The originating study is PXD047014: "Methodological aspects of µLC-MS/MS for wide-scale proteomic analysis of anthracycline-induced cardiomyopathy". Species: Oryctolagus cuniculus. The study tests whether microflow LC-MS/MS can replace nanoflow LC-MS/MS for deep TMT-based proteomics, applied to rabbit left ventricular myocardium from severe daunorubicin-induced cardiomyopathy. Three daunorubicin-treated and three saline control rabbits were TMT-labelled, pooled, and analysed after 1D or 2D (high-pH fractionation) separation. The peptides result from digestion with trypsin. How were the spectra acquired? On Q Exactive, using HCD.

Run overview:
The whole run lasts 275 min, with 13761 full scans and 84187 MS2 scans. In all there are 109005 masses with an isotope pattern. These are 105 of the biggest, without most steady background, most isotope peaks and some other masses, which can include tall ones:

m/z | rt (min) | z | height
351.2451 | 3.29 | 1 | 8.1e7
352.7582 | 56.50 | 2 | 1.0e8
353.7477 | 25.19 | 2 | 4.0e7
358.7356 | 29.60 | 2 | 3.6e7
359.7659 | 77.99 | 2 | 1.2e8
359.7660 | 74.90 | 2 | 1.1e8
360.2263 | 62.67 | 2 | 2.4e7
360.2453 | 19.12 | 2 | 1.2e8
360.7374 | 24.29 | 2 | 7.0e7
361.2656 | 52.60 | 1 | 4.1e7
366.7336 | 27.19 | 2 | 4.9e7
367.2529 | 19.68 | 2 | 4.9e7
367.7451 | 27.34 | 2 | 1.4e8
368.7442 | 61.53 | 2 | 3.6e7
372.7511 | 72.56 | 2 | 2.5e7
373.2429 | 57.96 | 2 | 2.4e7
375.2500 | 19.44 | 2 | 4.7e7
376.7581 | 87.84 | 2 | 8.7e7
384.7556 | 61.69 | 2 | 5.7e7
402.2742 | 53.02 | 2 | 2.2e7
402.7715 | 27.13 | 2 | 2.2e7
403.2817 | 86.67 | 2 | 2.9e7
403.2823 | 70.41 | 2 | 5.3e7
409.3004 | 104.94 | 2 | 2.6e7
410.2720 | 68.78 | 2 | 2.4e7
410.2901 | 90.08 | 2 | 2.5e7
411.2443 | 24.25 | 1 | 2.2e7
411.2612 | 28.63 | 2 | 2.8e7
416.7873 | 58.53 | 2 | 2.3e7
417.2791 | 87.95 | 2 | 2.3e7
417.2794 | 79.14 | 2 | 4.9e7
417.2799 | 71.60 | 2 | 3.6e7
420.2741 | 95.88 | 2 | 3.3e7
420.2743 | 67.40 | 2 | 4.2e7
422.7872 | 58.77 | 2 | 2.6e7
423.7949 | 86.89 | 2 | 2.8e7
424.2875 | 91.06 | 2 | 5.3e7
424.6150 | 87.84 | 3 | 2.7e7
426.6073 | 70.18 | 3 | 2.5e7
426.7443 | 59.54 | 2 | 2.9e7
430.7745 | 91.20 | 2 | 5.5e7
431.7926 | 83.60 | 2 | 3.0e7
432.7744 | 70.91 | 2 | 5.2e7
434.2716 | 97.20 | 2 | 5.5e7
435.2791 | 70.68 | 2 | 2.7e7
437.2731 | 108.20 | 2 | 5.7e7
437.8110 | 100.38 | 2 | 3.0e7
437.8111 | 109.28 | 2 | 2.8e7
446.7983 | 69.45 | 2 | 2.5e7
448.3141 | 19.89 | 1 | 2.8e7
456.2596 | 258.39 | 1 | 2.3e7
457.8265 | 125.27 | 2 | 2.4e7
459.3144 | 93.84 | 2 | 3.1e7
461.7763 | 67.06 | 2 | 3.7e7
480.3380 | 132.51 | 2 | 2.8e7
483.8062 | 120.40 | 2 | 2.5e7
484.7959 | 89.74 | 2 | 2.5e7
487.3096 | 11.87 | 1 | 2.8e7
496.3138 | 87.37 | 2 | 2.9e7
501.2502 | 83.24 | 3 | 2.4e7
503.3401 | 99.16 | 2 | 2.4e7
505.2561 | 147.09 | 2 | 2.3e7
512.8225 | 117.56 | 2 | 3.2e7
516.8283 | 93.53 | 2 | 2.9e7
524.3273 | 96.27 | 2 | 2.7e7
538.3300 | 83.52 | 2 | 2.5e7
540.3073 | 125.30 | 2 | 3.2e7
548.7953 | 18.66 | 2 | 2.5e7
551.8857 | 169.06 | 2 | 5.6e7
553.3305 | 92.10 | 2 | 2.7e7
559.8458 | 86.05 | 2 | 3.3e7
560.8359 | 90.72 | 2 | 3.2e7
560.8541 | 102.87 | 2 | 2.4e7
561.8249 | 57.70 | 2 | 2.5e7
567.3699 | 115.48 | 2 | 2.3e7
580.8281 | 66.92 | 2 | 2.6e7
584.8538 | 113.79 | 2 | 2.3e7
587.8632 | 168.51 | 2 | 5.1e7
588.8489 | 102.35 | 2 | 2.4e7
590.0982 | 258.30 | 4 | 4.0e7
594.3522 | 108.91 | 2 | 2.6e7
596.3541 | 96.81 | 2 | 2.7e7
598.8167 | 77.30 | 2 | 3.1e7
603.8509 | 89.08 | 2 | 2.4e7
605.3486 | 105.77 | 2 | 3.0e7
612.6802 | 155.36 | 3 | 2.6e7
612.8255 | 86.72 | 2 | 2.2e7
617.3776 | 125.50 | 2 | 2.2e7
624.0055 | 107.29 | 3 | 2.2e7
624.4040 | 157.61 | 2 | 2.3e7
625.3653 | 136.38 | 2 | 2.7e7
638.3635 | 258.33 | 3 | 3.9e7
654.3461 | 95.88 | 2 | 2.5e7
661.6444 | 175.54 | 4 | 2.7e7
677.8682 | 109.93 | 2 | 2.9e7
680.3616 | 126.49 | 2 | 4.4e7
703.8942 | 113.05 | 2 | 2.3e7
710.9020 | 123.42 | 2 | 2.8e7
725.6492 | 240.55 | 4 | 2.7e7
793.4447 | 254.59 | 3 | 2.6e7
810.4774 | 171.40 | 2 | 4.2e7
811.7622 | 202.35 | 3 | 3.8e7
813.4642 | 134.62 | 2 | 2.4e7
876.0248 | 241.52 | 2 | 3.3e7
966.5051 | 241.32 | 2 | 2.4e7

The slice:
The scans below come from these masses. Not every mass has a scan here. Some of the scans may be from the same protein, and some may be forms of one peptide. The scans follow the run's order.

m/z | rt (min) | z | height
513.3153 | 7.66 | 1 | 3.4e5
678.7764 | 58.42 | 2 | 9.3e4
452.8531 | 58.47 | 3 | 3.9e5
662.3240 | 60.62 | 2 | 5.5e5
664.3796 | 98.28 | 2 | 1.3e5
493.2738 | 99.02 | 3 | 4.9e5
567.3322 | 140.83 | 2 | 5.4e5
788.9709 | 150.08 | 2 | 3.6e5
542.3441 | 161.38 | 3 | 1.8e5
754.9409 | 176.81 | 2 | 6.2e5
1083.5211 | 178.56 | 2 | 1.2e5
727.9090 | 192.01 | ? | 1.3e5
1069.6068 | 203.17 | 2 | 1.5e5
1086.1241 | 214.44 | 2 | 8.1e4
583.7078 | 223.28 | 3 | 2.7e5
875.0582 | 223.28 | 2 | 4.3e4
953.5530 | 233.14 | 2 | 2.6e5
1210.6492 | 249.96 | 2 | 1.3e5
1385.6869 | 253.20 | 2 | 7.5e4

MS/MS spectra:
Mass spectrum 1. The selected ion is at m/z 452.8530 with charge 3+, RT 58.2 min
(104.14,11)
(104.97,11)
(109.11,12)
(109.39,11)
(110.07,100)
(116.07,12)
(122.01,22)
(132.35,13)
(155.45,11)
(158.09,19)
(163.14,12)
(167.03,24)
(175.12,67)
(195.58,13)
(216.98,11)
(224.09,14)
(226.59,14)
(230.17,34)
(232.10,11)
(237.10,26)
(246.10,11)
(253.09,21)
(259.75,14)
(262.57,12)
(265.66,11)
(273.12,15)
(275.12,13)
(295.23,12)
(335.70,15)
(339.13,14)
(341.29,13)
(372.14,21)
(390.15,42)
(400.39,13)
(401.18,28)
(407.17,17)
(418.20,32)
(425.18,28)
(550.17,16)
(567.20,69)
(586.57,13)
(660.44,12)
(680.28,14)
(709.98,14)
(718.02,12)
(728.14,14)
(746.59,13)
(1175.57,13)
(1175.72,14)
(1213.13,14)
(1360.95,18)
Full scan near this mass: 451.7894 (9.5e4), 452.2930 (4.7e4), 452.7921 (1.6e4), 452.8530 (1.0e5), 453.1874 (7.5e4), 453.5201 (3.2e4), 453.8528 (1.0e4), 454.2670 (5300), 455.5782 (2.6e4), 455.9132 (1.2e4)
Candidate: DHHTADLC[Methylthio]QDR [99%]
Protein: Protein-glutamine gamma-glutamyltransferase 2 (TGM2, A0A5F9DRZ3)
Fragment matches:
y1 175.12
y3 418.20
y4 567.20
y5 680.28
b2 253.09
b3 390.15
b3 2+ 195.58
b4 2+ 246.10
b6 2+ 339.13
y1-NH3 158.09
y2-NH3 273.12
y3-NH3 401.18
y4-NH3 550.17
b3-H2O 372.14
b4-H2O 2+ 237.10
internal HH 275.12
internal HTAD 425.18
imm. H 110.07

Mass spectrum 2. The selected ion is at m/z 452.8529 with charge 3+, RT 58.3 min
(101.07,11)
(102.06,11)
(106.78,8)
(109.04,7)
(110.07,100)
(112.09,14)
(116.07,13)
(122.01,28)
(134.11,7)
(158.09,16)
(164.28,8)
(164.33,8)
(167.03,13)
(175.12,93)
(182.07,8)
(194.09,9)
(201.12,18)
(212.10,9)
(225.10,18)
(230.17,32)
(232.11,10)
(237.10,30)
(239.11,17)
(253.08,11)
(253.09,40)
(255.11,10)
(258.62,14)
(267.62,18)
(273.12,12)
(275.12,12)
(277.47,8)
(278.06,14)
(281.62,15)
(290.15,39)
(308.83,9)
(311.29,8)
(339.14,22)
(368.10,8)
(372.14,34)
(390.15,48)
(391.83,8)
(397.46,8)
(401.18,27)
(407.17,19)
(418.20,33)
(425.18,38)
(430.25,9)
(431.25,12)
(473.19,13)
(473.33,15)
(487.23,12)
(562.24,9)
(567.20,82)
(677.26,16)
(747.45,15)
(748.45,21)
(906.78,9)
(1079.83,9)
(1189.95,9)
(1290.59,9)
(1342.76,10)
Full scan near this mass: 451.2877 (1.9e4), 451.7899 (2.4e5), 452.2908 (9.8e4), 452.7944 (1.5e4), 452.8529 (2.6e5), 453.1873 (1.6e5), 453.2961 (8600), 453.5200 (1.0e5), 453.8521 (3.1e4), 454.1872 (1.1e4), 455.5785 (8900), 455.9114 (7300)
Same precursor as scan 1 and at about the same time. Recurring here: scan 1's b2, b3, b6 2+, y1, y3 and y4.
Candidate: DHHTADLC[Methylthio]QDR [99%]
Protein: Protein-glutamine gamma-glutamyltransferase 2 (TGM2, A0A5F9DRZ3)
Fragment matches:
y1 175.12
y2 290.15
y3 418.20
y4 567.20
b2 253.09
b3 390.15
b5 562.24
b5 2+ 281.62
b6 677.26
b6 2+ 339.14
y1-NH3 158.09
y2-NH3 273.12
y3-NH3 401.18
b3-H2O 372.14
b4-H2O 473.19
b4-H2O 2+ 237.10
a2 225.10
internal HT 239.11
internal HH 275.12
internal C[Methylthio]Q 278.06
internal HTAD 425.18
imm. Q 101.07
imm. H 110.07
imm. R-NH3 112.09

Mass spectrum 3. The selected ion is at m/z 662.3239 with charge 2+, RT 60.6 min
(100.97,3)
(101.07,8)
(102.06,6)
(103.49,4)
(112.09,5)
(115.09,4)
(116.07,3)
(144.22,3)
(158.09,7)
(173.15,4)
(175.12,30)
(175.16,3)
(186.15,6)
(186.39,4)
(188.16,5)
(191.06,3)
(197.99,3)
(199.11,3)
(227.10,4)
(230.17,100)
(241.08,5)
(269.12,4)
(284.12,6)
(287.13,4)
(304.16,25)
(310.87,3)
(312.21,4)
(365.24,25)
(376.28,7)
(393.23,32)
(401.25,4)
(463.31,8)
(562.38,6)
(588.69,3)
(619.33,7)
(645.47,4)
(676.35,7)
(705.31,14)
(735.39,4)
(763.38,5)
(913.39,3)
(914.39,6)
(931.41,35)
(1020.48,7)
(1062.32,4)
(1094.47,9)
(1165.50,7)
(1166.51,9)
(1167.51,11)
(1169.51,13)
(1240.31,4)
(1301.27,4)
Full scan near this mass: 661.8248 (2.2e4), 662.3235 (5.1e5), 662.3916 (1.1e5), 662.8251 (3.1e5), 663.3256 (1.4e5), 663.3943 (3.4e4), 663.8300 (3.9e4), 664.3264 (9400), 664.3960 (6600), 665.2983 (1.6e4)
Candidate: [TMT6plex]-YPEGSQEER [99%]
Protein: Protein-glutamine gamma-glutamyltransferase 2 (TGM2, A0A5F9DRZ3)
Fragment matches:
y1 175.12
y2 304.16
y6 705.31
y8 931.41
b1 393.23
b3 619.33
b4 676.35
b5 763.38
b7 1020.48
y1-NH3 158.09
y2-NH3 287.13
y8-NH3 914.39
a1 365.24
a5 735.39
internal PE-CO 199.11
internal PE 227.10
internal PEG 284.12
imm. Q 101.07
imm. E 102.06
imm. R-NH3 112.09
intact tag 230.17

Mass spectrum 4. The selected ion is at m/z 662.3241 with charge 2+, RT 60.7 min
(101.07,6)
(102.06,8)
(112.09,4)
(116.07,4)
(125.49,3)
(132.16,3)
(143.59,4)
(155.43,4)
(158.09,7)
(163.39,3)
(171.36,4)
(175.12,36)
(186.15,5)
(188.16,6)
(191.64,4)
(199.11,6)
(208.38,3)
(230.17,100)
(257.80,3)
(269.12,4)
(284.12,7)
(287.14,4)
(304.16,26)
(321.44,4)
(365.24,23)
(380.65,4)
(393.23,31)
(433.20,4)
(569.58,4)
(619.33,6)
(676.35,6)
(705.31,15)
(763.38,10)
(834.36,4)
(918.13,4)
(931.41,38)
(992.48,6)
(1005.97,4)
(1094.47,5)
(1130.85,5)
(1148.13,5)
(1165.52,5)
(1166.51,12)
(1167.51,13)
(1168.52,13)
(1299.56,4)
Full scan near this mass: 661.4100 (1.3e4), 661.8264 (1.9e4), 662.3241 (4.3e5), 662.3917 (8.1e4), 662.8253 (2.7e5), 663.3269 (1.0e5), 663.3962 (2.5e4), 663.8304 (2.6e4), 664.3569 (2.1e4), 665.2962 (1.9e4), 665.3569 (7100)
Same precursor as scan 3 and at about the same time. Recurring here: that scan's b1, b3, b4, b5, y1, y2, y6 and y8.
Candidate: [TMT6plex]-YPEGSQEER [99%]
Protein: Protein-glutamine gamma-glutamyltransferase 2 (TGM2, A0A5F9DRZ3)
Fragment matches:
y1 175.12
y2 304.16
y3 433.20
y6 705.31
y7 834.36
y8 931.41
b1 393.23
b3 619.33
b4 676.35
b5 763.38
y1-NH3 158.09
y2-NH3 287.14
a1 365.24
internal PEG 284.12
imm. Q 101.07
imm. E 102.06
imm. R-NH3 112.09
intact tag 230.17

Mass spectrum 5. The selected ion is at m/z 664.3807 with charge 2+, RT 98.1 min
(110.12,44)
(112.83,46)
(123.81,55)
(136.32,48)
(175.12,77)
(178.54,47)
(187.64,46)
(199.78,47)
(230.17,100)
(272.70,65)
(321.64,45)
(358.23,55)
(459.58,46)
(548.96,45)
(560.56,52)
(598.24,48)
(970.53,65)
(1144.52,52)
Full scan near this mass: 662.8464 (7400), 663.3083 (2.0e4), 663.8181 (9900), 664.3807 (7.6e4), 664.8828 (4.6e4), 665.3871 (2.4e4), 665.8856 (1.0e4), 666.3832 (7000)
Candidate: unassigned

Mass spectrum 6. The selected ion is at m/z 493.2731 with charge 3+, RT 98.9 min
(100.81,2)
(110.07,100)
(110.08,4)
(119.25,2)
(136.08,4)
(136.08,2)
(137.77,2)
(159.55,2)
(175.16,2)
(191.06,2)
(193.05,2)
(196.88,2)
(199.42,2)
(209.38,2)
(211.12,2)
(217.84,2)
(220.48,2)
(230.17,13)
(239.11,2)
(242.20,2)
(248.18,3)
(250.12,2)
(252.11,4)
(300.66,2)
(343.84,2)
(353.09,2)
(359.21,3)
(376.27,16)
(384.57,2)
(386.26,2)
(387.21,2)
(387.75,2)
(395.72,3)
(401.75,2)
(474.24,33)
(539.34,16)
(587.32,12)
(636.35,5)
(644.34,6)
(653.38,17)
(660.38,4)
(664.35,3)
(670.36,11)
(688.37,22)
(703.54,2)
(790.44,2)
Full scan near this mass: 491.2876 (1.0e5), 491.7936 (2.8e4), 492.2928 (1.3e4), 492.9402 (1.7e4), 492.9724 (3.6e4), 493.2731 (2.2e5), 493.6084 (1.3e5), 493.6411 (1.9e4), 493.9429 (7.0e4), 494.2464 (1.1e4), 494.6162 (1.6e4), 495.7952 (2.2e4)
Candidate: [TMT6plex]-EDITHNYK[TMT6plex] [99%]
Protein: Protein-glutamine gamma-glutamyltransferase 2 (TGM2, A0A5F9DRZ3)
Fragment matches:
y1 376.27
y2 539.34
y3 653.38
y4 790.44
y4 2+ 395.72
b1 359.21
b2 474.24
b3 587.32
b4 688.37
y3-NH3 636.35
y4-NH3 2+ 387.21
b4-H2O 670.36
a4 660.38
internal TH-CO 211.12
internal TH 239.11
internal HN 252.11
imm. H 110.07
imm. Y 136.08
intact tag 230.17

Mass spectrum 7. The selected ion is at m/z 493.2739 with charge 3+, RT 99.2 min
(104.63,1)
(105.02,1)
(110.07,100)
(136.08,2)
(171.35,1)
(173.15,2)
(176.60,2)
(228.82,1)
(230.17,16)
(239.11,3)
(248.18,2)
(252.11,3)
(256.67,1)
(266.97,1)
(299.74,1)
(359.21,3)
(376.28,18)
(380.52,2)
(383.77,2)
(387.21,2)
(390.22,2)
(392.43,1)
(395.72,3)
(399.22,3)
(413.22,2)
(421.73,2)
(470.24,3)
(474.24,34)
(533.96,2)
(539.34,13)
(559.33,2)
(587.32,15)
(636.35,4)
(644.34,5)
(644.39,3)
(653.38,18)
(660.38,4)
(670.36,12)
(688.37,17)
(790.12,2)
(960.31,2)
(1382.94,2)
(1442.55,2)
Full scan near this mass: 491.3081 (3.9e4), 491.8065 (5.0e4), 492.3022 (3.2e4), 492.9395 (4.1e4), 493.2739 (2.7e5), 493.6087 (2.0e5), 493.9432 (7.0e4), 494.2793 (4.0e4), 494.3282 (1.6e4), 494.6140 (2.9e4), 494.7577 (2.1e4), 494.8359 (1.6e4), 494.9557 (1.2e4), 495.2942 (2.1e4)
The same precursor as scan 6 and at about the same time. Recurring here: scan 6's b1, b2, b3, b4, y1, y2, y3 and y4 2+.
Candidate: [TMT6plex]-EDITHNYK[TMT6plex] [99%]
Protein: Protein-glutamine gamma-glutamyltransferase 2 (TGM2, A0A5F9DRZ3)
Fragment matches:
y1 376.28
y2 539.34
y3 653.38
y4 2+ 395.72
b1 359.21
b2 474.24
b3 587.32
b4 688.37
b5 2+ 413.22
b6 2+ 470.24
y3-NH3 636.35
y4-NH3 2+ 387.21
b4-H2O 670.36
a3 559.33
a4 660.38
internal TH 239.11
internal HN 252.11
imm. H 110.07
imm. Y 136.08
intact tag 230.17

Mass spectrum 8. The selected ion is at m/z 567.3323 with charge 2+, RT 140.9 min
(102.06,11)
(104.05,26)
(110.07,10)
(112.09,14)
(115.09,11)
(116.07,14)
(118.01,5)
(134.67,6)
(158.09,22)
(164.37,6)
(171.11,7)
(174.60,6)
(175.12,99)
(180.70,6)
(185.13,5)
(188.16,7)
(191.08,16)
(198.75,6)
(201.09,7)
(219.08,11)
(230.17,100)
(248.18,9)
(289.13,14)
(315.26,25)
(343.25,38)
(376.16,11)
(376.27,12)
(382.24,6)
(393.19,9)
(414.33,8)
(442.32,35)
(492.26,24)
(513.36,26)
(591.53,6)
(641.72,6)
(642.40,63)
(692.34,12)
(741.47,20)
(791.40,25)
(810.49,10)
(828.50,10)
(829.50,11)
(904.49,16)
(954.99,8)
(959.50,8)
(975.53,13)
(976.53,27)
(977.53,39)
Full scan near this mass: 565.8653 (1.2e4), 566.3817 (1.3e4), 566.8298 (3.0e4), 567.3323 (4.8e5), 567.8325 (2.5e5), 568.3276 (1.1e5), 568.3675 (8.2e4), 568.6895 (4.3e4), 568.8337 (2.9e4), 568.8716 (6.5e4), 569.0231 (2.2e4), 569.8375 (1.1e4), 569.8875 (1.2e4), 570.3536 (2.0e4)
Candidate: [TMT6plex]-LVAEVSMR [99%]
Protein: Protein-glutamine gamma-glutamyltransferase 2 (TGM2, A0A5F9DRZ3)
Fragment matches:
y1 175.12
y3 393.19
y4 492.26
y6 692.34
y7 791.40
b1 343.25
b2 442.32
b3 513.36
b4 642.40
b5 741.47
b6 828.50
y1-NH3 158.09
y2-NH3 289.13
y3-NH3 376.16
b6-H2O 810.49
a1 315.26
a2 414.33
internal VA 171.11
internal SM-CO 191.08
internal AE 201.09
internal SM 219.08
imm. E 102.06
imm. M 104.05
imm. R-NH3 112.09
intact tag 230.17

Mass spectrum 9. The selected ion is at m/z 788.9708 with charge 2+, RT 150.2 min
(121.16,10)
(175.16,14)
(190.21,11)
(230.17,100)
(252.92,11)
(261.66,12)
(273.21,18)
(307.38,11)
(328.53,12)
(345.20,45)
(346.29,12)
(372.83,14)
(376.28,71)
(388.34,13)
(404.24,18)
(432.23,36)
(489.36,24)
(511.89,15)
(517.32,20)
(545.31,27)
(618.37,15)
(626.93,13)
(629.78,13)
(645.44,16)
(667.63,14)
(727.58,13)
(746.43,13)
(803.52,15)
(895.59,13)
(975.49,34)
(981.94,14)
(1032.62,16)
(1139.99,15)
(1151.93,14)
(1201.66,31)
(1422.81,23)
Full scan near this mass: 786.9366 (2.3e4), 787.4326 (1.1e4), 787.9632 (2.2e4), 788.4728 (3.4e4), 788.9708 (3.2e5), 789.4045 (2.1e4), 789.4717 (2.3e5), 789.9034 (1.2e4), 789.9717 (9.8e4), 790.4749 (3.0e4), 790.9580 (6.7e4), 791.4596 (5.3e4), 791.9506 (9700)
Candidate: [TMT6plex]-DSLTQSNLIK[TMT6plex] [99%]
Protein: Protein-glutamine gamma-glutamyltransferase 2 (TGM2, A0A5F9DRZ3)
Fragment matches:
y1 376.28
y2 489.36
y5 803.52
y7 1032.62
b1 345.20
b2 432.23
b3 545.31
b7 975.49
b9 1201.66
a2 404.24
a3 517.32
intact tag 230.17

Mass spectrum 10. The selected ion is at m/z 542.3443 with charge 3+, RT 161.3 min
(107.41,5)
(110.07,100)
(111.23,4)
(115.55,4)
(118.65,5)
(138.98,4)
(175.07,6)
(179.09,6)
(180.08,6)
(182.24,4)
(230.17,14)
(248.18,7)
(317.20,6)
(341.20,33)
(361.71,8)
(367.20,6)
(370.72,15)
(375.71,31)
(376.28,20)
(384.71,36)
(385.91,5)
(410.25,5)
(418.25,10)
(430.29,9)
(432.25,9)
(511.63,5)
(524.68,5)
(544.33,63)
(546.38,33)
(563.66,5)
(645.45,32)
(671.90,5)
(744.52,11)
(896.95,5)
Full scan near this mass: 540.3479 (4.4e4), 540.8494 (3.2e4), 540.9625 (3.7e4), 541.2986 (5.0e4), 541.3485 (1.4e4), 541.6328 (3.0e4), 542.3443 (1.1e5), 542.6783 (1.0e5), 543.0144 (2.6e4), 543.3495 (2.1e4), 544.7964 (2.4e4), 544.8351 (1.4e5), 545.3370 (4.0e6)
Candidate: [TMT6plex]-SINHSLVVGLK[TMT6plex] [99%]
Protein: Protein-glutamine gamma-glutamyltransferase 2 (TGM2, A0A5F9DRZ3)
Fragment matches:
y1 376.28
y3 546.38
y4 645.45
y5 744.52
b1 317.20
b2 430.29
b3 544.33
b4 2+ 341.20
b5 2+ 384.71
b5-H2O 2+ 375.71
b6-H2O 2+ 432.25
imm. H 110.07
intact tag 230.17

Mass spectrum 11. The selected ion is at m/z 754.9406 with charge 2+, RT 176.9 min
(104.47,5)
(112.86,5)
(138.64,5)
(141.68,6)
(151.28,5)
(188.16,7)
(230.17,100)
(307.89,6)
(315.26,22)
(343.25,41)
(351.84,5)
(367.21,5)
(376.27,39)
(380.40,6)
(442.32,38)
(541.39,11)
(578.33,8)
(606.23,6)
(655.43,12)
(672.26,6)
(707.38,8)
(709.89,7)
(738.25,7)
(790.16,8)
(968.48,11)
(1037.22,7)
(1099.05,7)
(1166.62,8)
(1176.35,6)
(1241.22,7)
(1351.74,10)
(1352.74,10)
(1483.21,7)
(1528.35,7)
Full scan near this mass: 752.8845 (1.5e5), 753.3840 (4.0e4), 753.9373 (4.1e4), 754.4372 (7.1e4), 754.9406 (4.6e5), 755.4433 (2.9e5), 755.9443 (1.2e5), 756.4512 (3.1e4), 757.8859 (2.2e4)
Candidate: [TMT6plex]-LVVNFESDK[TMT6plex] [99%]
Protein: Protein-glutamine gamma-glutamyltransferase 2 (TGM2, A0A5F9DRZ3)
Fragment matches:
y1 376.27
y3 578.33
y4 707.38
y6 968.48
y8 1166.62
b1 343.25
b2 442.32
b3 541.39
b4 655.43
a1 315.26
intact tag 230.17

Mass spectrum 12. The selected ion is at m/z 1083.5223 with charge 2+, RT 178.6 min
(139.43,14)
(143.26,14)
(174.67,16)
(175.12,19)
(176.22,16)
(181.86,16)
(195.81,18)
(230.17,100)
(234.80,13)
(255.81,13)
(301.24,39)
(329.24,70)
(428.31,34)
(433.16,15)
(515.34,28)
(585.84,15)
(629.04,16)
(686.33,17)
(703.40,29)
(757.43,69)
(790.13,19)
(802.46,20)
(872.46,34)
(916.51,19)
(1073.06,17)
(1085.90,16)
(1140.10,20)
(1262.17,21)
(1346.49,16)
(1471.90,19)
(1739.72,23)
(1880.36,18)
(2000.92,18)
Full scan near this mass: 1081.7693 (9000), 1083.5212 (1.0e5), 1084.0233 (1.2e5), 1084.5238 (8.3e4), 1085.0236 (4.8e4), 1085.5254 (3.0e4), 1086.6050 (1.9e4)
Candidate: [TMT6plex]-VVSGMVNC[Methylthio]NDDQGVLQGR [99%]
Protein: Protein-glutamine gamma-glutamyltransferase 2 (TGM2, A0A5F9DRZ3)
Fragment matches:
y1 175.12
y7 757.43
y8 872.46
b1 329.24
b2 428.31
b3 515.34
b5 703.40
b6 802.46
b7 916.51
a1 301.24
intact tag 230.17

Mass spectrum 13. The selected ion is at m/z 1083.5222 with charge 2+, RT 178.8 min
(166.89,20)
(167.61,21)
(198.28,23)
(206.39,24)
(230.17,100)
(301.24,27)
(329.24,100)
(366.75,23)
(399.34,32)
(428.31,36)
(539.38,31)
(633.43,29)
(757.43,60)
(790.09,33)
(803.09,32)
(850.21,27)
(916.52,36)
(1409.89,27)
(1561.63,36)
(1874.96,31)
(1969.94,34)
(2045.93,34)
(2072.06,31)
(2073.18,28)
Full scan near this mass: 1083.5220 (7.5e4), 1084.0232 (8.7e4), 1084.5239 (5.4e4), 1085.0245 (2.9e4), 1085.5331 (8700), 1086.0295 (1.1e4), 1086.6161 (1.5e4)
The same precursor as scan 12 and at about the same time. Shared peaks include that scan's b1, b2, b7 and y7.
Candidate: [TMT6plex]-VVSGMVNC[Methylthio]NDDQGVLQGR [60%]; none of these [40%]
Protein: Protein-glutamine gamma-glutamyltransferase 2 (TGM2, A0A5F9DRZ3), if the peptide is right
Fragment matches:
y7 757.43
b1 329.24
b2 428.31
b7 916.52
a1 301.24
intact tag 230.17

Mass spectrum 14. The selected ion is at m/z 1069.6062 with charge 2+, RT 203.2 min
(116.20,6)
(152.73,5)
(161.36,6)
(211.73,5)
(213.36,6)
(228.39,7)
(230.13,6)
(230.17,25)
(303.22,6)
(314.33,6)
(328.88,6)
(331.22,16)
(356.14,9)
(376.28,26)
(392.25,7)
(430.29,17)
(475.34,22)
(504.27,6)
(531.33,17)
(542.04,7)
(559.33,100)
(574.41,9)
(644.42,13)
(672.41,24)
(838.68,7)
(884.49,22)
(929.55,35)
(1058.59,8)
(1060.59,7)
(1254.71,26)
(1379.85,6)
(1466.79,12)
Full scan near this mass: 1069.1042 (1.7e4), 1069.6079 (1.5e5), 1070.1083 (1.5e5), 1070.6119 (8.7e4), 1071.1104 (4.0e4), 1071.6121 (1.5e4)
Candidate: [TMT6plex]-TVEIPDPVEPEEVVK[TMT6plex] [99%]
Protein: Protein-glutamine gamma-glutamyltransferase 2 (TGM2, A0A5F9DRZ3)
Fragment matches:
y1 376.28
y2 475.34
y3 574.41
y6 929.55
y7 1058.59
y9 1254.71
y11 1466.79
b1 331.22
b2 430.29
b3 559.33
b4 672.41
b6 884.49
a1 303.22
a3 531.33
a4 644.42
precursor-H2O 2+ 1060.59
internal EPE 356.14
intact tag 230.17

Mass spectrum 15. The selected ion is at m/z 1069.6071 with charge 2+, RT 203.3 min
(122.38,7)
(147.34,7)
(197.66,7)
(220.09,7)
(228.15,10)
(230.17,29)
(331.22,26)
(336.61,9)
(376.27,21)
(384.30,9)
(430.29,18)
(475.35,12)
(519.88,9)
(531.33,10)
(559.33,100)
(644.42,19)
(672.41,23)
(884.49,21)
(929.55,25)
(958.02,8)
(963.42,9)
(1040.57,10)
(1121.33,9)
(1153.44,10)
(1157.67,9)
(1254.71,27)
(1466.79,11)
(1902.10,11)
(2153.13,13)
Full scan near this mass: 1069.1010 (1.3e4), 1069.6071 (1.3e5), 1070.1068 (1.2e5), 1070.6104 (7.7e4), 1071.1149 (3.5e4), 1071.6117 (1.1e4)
The same precursor as scan 14 and at about the same time. Recurring here: scan 14's b3, b4, b6, y1, y2, y6, y9 and y11.
Candidate: [TMT6plex]-TVEIPDPVEPEEVVK[TMT6plex] [99%]
Protein: Protein-glutamine gamma-glutamyltransferase 2 (TGM2, A0A5F9DRZ3)
Fragment matches:
y1 376.27
y2 475.35
y6 929.55
y9 1254.71
y11 1466.79
b1 331.22
b2 430.29
b3 559.33
b4 672.41
b6 884.49
a3 531.33
a4 644.42
intact tag 230.17

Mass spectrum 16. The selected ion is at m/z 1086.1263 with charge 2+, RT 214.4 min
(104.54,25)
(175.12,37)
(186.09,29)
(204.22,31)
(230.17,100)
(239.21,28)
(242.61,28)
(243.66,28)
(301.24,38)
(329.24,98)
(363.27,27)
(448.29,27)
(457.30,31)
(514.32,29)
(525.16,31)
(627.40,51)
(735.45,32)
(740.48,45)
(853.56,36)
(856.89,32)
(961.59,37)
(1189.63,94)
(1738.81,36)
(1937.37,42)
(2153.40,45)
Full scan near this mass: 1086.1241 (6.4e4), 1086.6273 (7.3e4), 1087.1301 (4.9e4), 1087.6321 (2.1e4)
Candidate: [TMT6plex]-VQGLLIEPAANSYVLAQR [90%]
Protein: Protein-glutamine gamma-glutamyltransferase 2 (TGM2, A0A5F9DRZ3)
Fragment matches:
y1 175.12
y11 1189.63
b1 329.24
b2 457.30
b3 514.32
b4 627.40
b5 740.48
b6 853.56
a1 301.24
internal QG 186.09
intact tag 230.17

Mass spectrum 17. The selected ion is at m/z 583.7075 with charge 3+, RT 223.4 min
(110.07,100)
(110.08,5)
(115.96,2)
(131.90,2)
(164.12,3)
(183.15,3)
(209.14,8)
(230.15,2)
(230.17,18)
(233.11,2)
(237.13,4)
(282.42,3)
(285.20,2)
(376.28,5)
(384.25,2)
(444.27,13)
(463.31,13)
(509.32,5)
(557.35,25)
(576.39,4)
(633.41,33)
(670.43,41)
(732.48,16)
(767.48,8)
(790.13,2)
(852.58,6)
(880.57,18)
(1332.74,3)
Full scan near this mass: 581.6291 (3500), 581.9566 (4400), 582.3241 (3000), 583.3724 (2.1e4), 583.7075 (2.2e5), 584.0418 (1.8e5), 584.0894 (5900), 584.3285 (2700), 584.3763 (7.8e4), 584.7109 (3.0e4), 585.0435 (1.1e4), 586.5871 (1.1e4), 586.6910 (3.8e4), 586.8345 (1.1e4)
Candidate: [TMT6plex]-VDLLPLHVGLSK[TMT6plex] [99%]
Protein: Protein-glutamine gamma-glutamyltransferase 2 (TGM2, A0A5F9DRZ3)
Fragment matches:
y1 376.28
y2 463.31
y3 576.39
y4 633.41
y5 732.48
b2 444.27
b3 557.35
b4 670.43
b5 767.48
b6 880.57
b7 2+ 509.32
a6 852.58
internal HV-CO 209.14
internal HV 237.13
imm. H 110.07
intact tag 230.17

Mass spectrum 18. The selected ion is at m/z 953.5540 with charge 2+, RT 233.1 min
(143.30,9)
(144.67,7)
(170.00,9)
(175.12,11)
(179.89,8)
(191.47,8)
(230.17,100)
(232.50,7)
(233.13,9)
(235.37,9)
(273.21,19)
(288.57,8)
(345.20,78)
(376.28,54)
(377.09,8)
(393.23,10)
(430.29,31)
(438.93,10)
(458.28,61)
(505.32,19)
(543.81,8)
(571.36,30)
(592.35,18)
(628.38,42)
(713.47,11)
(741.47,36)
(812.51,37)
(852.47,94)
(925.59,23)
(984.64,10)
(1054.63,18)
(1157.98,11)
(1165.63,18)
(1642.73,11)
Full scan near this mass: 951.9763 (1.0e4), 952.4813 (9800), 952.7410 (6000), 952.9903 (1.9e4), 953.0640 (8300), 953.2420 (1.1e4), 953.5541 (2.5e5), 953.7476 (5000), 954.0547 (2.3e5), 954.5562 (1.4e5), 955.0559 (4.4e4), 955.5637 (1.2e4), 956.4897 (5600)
Candidate: [TMT6plex]-DLLGLALEPYSEK[TMT6plex] [99%]
Protein: Protein-glutamine gamma-glutamyltransferase 2 (TGM2, A0A5F9DRZ3)
Fragment matches:
y1 376.28
y2 505.32
y3 592.35
y5 852.47
y8 1165.63
b1 345.20
b2 458.28
b3 571.36
b4 628.38
b5 741.47
b6 812.51
b7 925.59
b8 1054.63
a2 430.29
intact tag 230.17

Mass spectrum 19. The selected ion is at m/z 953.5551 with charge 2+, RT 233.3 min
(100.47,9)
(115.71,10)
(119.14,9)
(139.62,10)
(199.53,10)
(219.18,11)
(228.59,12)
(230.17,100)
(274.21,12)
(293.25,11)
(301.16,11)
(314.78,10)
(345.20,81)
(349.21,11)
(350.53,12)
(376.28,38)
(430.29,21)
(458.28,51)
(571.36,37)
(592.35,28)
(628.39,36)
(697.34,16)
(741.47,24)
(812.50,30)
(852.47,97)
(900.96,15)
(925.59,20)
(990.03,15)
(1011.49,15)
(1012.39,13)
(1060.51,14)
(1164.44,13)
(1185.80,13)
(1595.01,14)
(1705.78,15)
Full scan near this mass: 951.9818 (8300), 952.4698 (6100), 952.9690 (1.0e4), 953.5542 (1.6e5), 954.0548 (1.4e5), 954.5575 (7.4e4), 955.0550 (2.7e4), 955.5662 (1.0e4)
The same precursor as scan 18 and at about the same time. Shared peaks include scan 18's b3, b4, b5, b6, b7, y1, y3 and y5.
Candidate: [TMT6plex]-DLLGLALEPYSEK[TMT6plex] [99%]
Protein: Protein-glutamine gamma-glutamyltransferase 2 (TGM2, A0A5F9DRZ3)
Fragment matches:
y1 376.28
y3 592.35
y5 852.47
b1 345.20
b2 458.28
b3 571.36
b4 628.39
b5 741.47
b6 812.50
b7 925.59
a2 430.29
intact tag 230.17

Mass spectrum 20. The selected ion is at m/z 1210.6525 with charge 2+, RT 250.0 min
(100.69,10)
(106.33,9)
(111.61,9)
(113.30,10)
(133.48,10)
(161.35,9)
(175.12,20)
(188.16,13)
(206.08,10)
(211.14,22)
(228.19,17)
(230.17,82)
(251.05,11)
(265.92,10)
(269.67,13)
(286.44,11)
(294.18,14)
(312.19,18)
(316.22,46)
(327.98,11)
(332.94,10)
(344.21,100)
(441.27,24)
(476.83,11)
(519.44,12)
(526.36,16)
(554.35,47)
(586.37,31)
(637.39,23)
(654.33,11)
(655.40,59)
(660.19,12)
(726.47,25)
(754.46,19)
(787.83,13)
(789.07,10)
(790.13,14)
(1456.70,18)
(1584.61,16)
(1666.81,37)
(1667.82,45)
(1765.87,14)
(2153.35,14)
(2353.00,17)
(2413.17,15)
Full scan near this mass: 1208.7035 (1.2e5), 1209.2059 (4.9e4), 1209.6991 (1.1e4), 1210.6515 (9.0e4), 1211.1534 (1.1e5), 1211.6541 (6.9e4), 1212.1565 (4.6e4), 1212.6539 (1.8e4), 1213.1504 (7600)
Candidate: [TMT6plex]-NPLTVPLTGC[Methylthio]SFTVEGAGLLR [90%]
Protein: Protein-glutamine gamma-glutamyltransferase 2 (TGM2, A0A5F9DRZ3)
Fragment matches:
y1 175.12
y6 586.37
y14 1456.70
y16 1666.81
y17 1765.87
b1 344.21
b2 441.27
b3 554.35
b4 655.40
b5 754.46
b4-H2O 637.39
a1 316.22
a3 526.36
a5 726.47
internal PL 211.14
internal PLT-H2O 294.18
internal PLT 312.19
intact tag 230.17
y16 isotope 1667.82

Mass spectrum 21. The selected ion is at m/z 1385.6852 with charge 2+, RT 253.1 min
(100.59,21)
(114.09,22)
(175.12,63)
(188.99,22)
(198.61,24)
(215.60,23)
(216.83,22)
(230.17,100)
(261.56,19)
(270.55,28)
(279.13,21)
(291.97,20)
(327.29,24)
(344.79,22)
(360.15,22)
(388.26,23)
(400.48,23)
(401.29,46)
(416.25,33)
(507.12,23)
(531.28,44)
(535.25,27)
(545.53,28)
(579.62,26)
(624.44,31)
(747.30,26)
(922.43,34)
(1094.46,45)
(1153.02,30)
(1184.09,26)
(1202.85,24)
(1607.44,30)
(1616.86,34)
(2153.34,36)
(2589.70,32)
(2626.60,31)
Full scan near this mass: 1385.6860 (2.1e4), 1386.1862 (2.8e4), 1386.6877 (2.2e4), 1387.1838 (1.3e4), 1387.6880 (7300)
Candidate: [TMT6plex]-WDNNYGDGVSPMFWIGSVDILR [90%]
Protein: Protein-glutamine gamma-glutamyltransferase 2 (TGM2, A0A5F9DRZ3)
Fragment matches:
y1 175.12
y3 401.29
b1 416.25
b2 531.28
b5 922.43
a1 388.26
intact tag 230.17

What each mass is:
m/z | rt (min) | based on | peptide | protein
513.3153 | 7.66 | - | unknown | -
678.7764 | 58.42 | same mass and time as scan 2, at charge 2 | DHHTADLC[Methylthio]QDR | TGM2
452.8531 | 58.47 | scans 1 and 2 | DHHTADLC[Methylthio]QDR | TGM2
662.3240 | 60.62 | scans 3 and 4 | [TMT6plex]-YPEGSQEER | TGM2
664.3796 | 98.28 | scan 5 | unknown | -
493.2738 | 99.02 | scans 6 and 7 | [TMT6plex]-EDITHNYK[TMT6plex] | TGM2
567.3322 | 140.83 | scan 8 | [TMT6plex]-LVAEVSMR | TGM2
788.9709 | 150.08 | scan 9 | [TMT6plex]-DSLTQSNLIK[TMT6plex] | TGM2
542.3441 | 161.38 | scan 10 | [TMT6plex]-SINHSLVVGLK[TMT6plex] | TGM2
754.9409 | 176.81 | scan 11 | [TMT6plex]-LVVNFESDK[TMT6plex] | TGM2
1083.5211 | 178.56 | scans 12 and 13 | [TMT6plex]-VVSGMVNC[Methylthio]NDDQGVLQGR | TGM2
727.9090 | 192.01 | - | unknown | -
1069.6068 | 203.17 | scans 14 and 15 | [TMT6plex]-TVEIPDPVEPEEVVK[TMT6plex] | TGM2
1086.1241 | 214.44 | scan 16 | [TMT6plex]-VQGLLIEPAANSYVLAQR | TGM2
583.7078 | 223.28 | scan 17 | [TMT6plex]-VDLLPLHVGLSK[TMT6plex] | TGM2
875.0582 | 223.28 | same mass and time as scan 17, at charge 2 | [TMT6plex]-VDLLPLHVGLSK[TMT6plex] | TGM2
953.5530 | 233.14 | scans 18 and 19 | [TMT6plex]-DLLGLALEPYSEK[TMT6plex] | TGM2
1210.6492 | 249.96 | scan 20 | [TMT6plex]-NPLTVPLTGC[Methylthio]SFTVEGAGLLR | TGM2
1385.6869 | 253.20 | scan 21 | [TMT6plex]-WDNNYGDGVSPMFWIGSVDILR | TGM2

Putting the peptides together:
- Scans 1, 2, 3, 4, 6, 7, 8, 9, 10, 11, 12, 14, 15, 16, 17, 18, 19, 20 and 21: 14 peptides of Protein-glutamine gamma-glutamyltransferase 2 (TGM2, A0A5F9DRZ3). These scans cover residues 172-182, 375-414, 567-577, 589-605, 680-692, 705-732, 755-783, 787-801 and 804-824 of its 839 residues. Scan 13 may belong here too.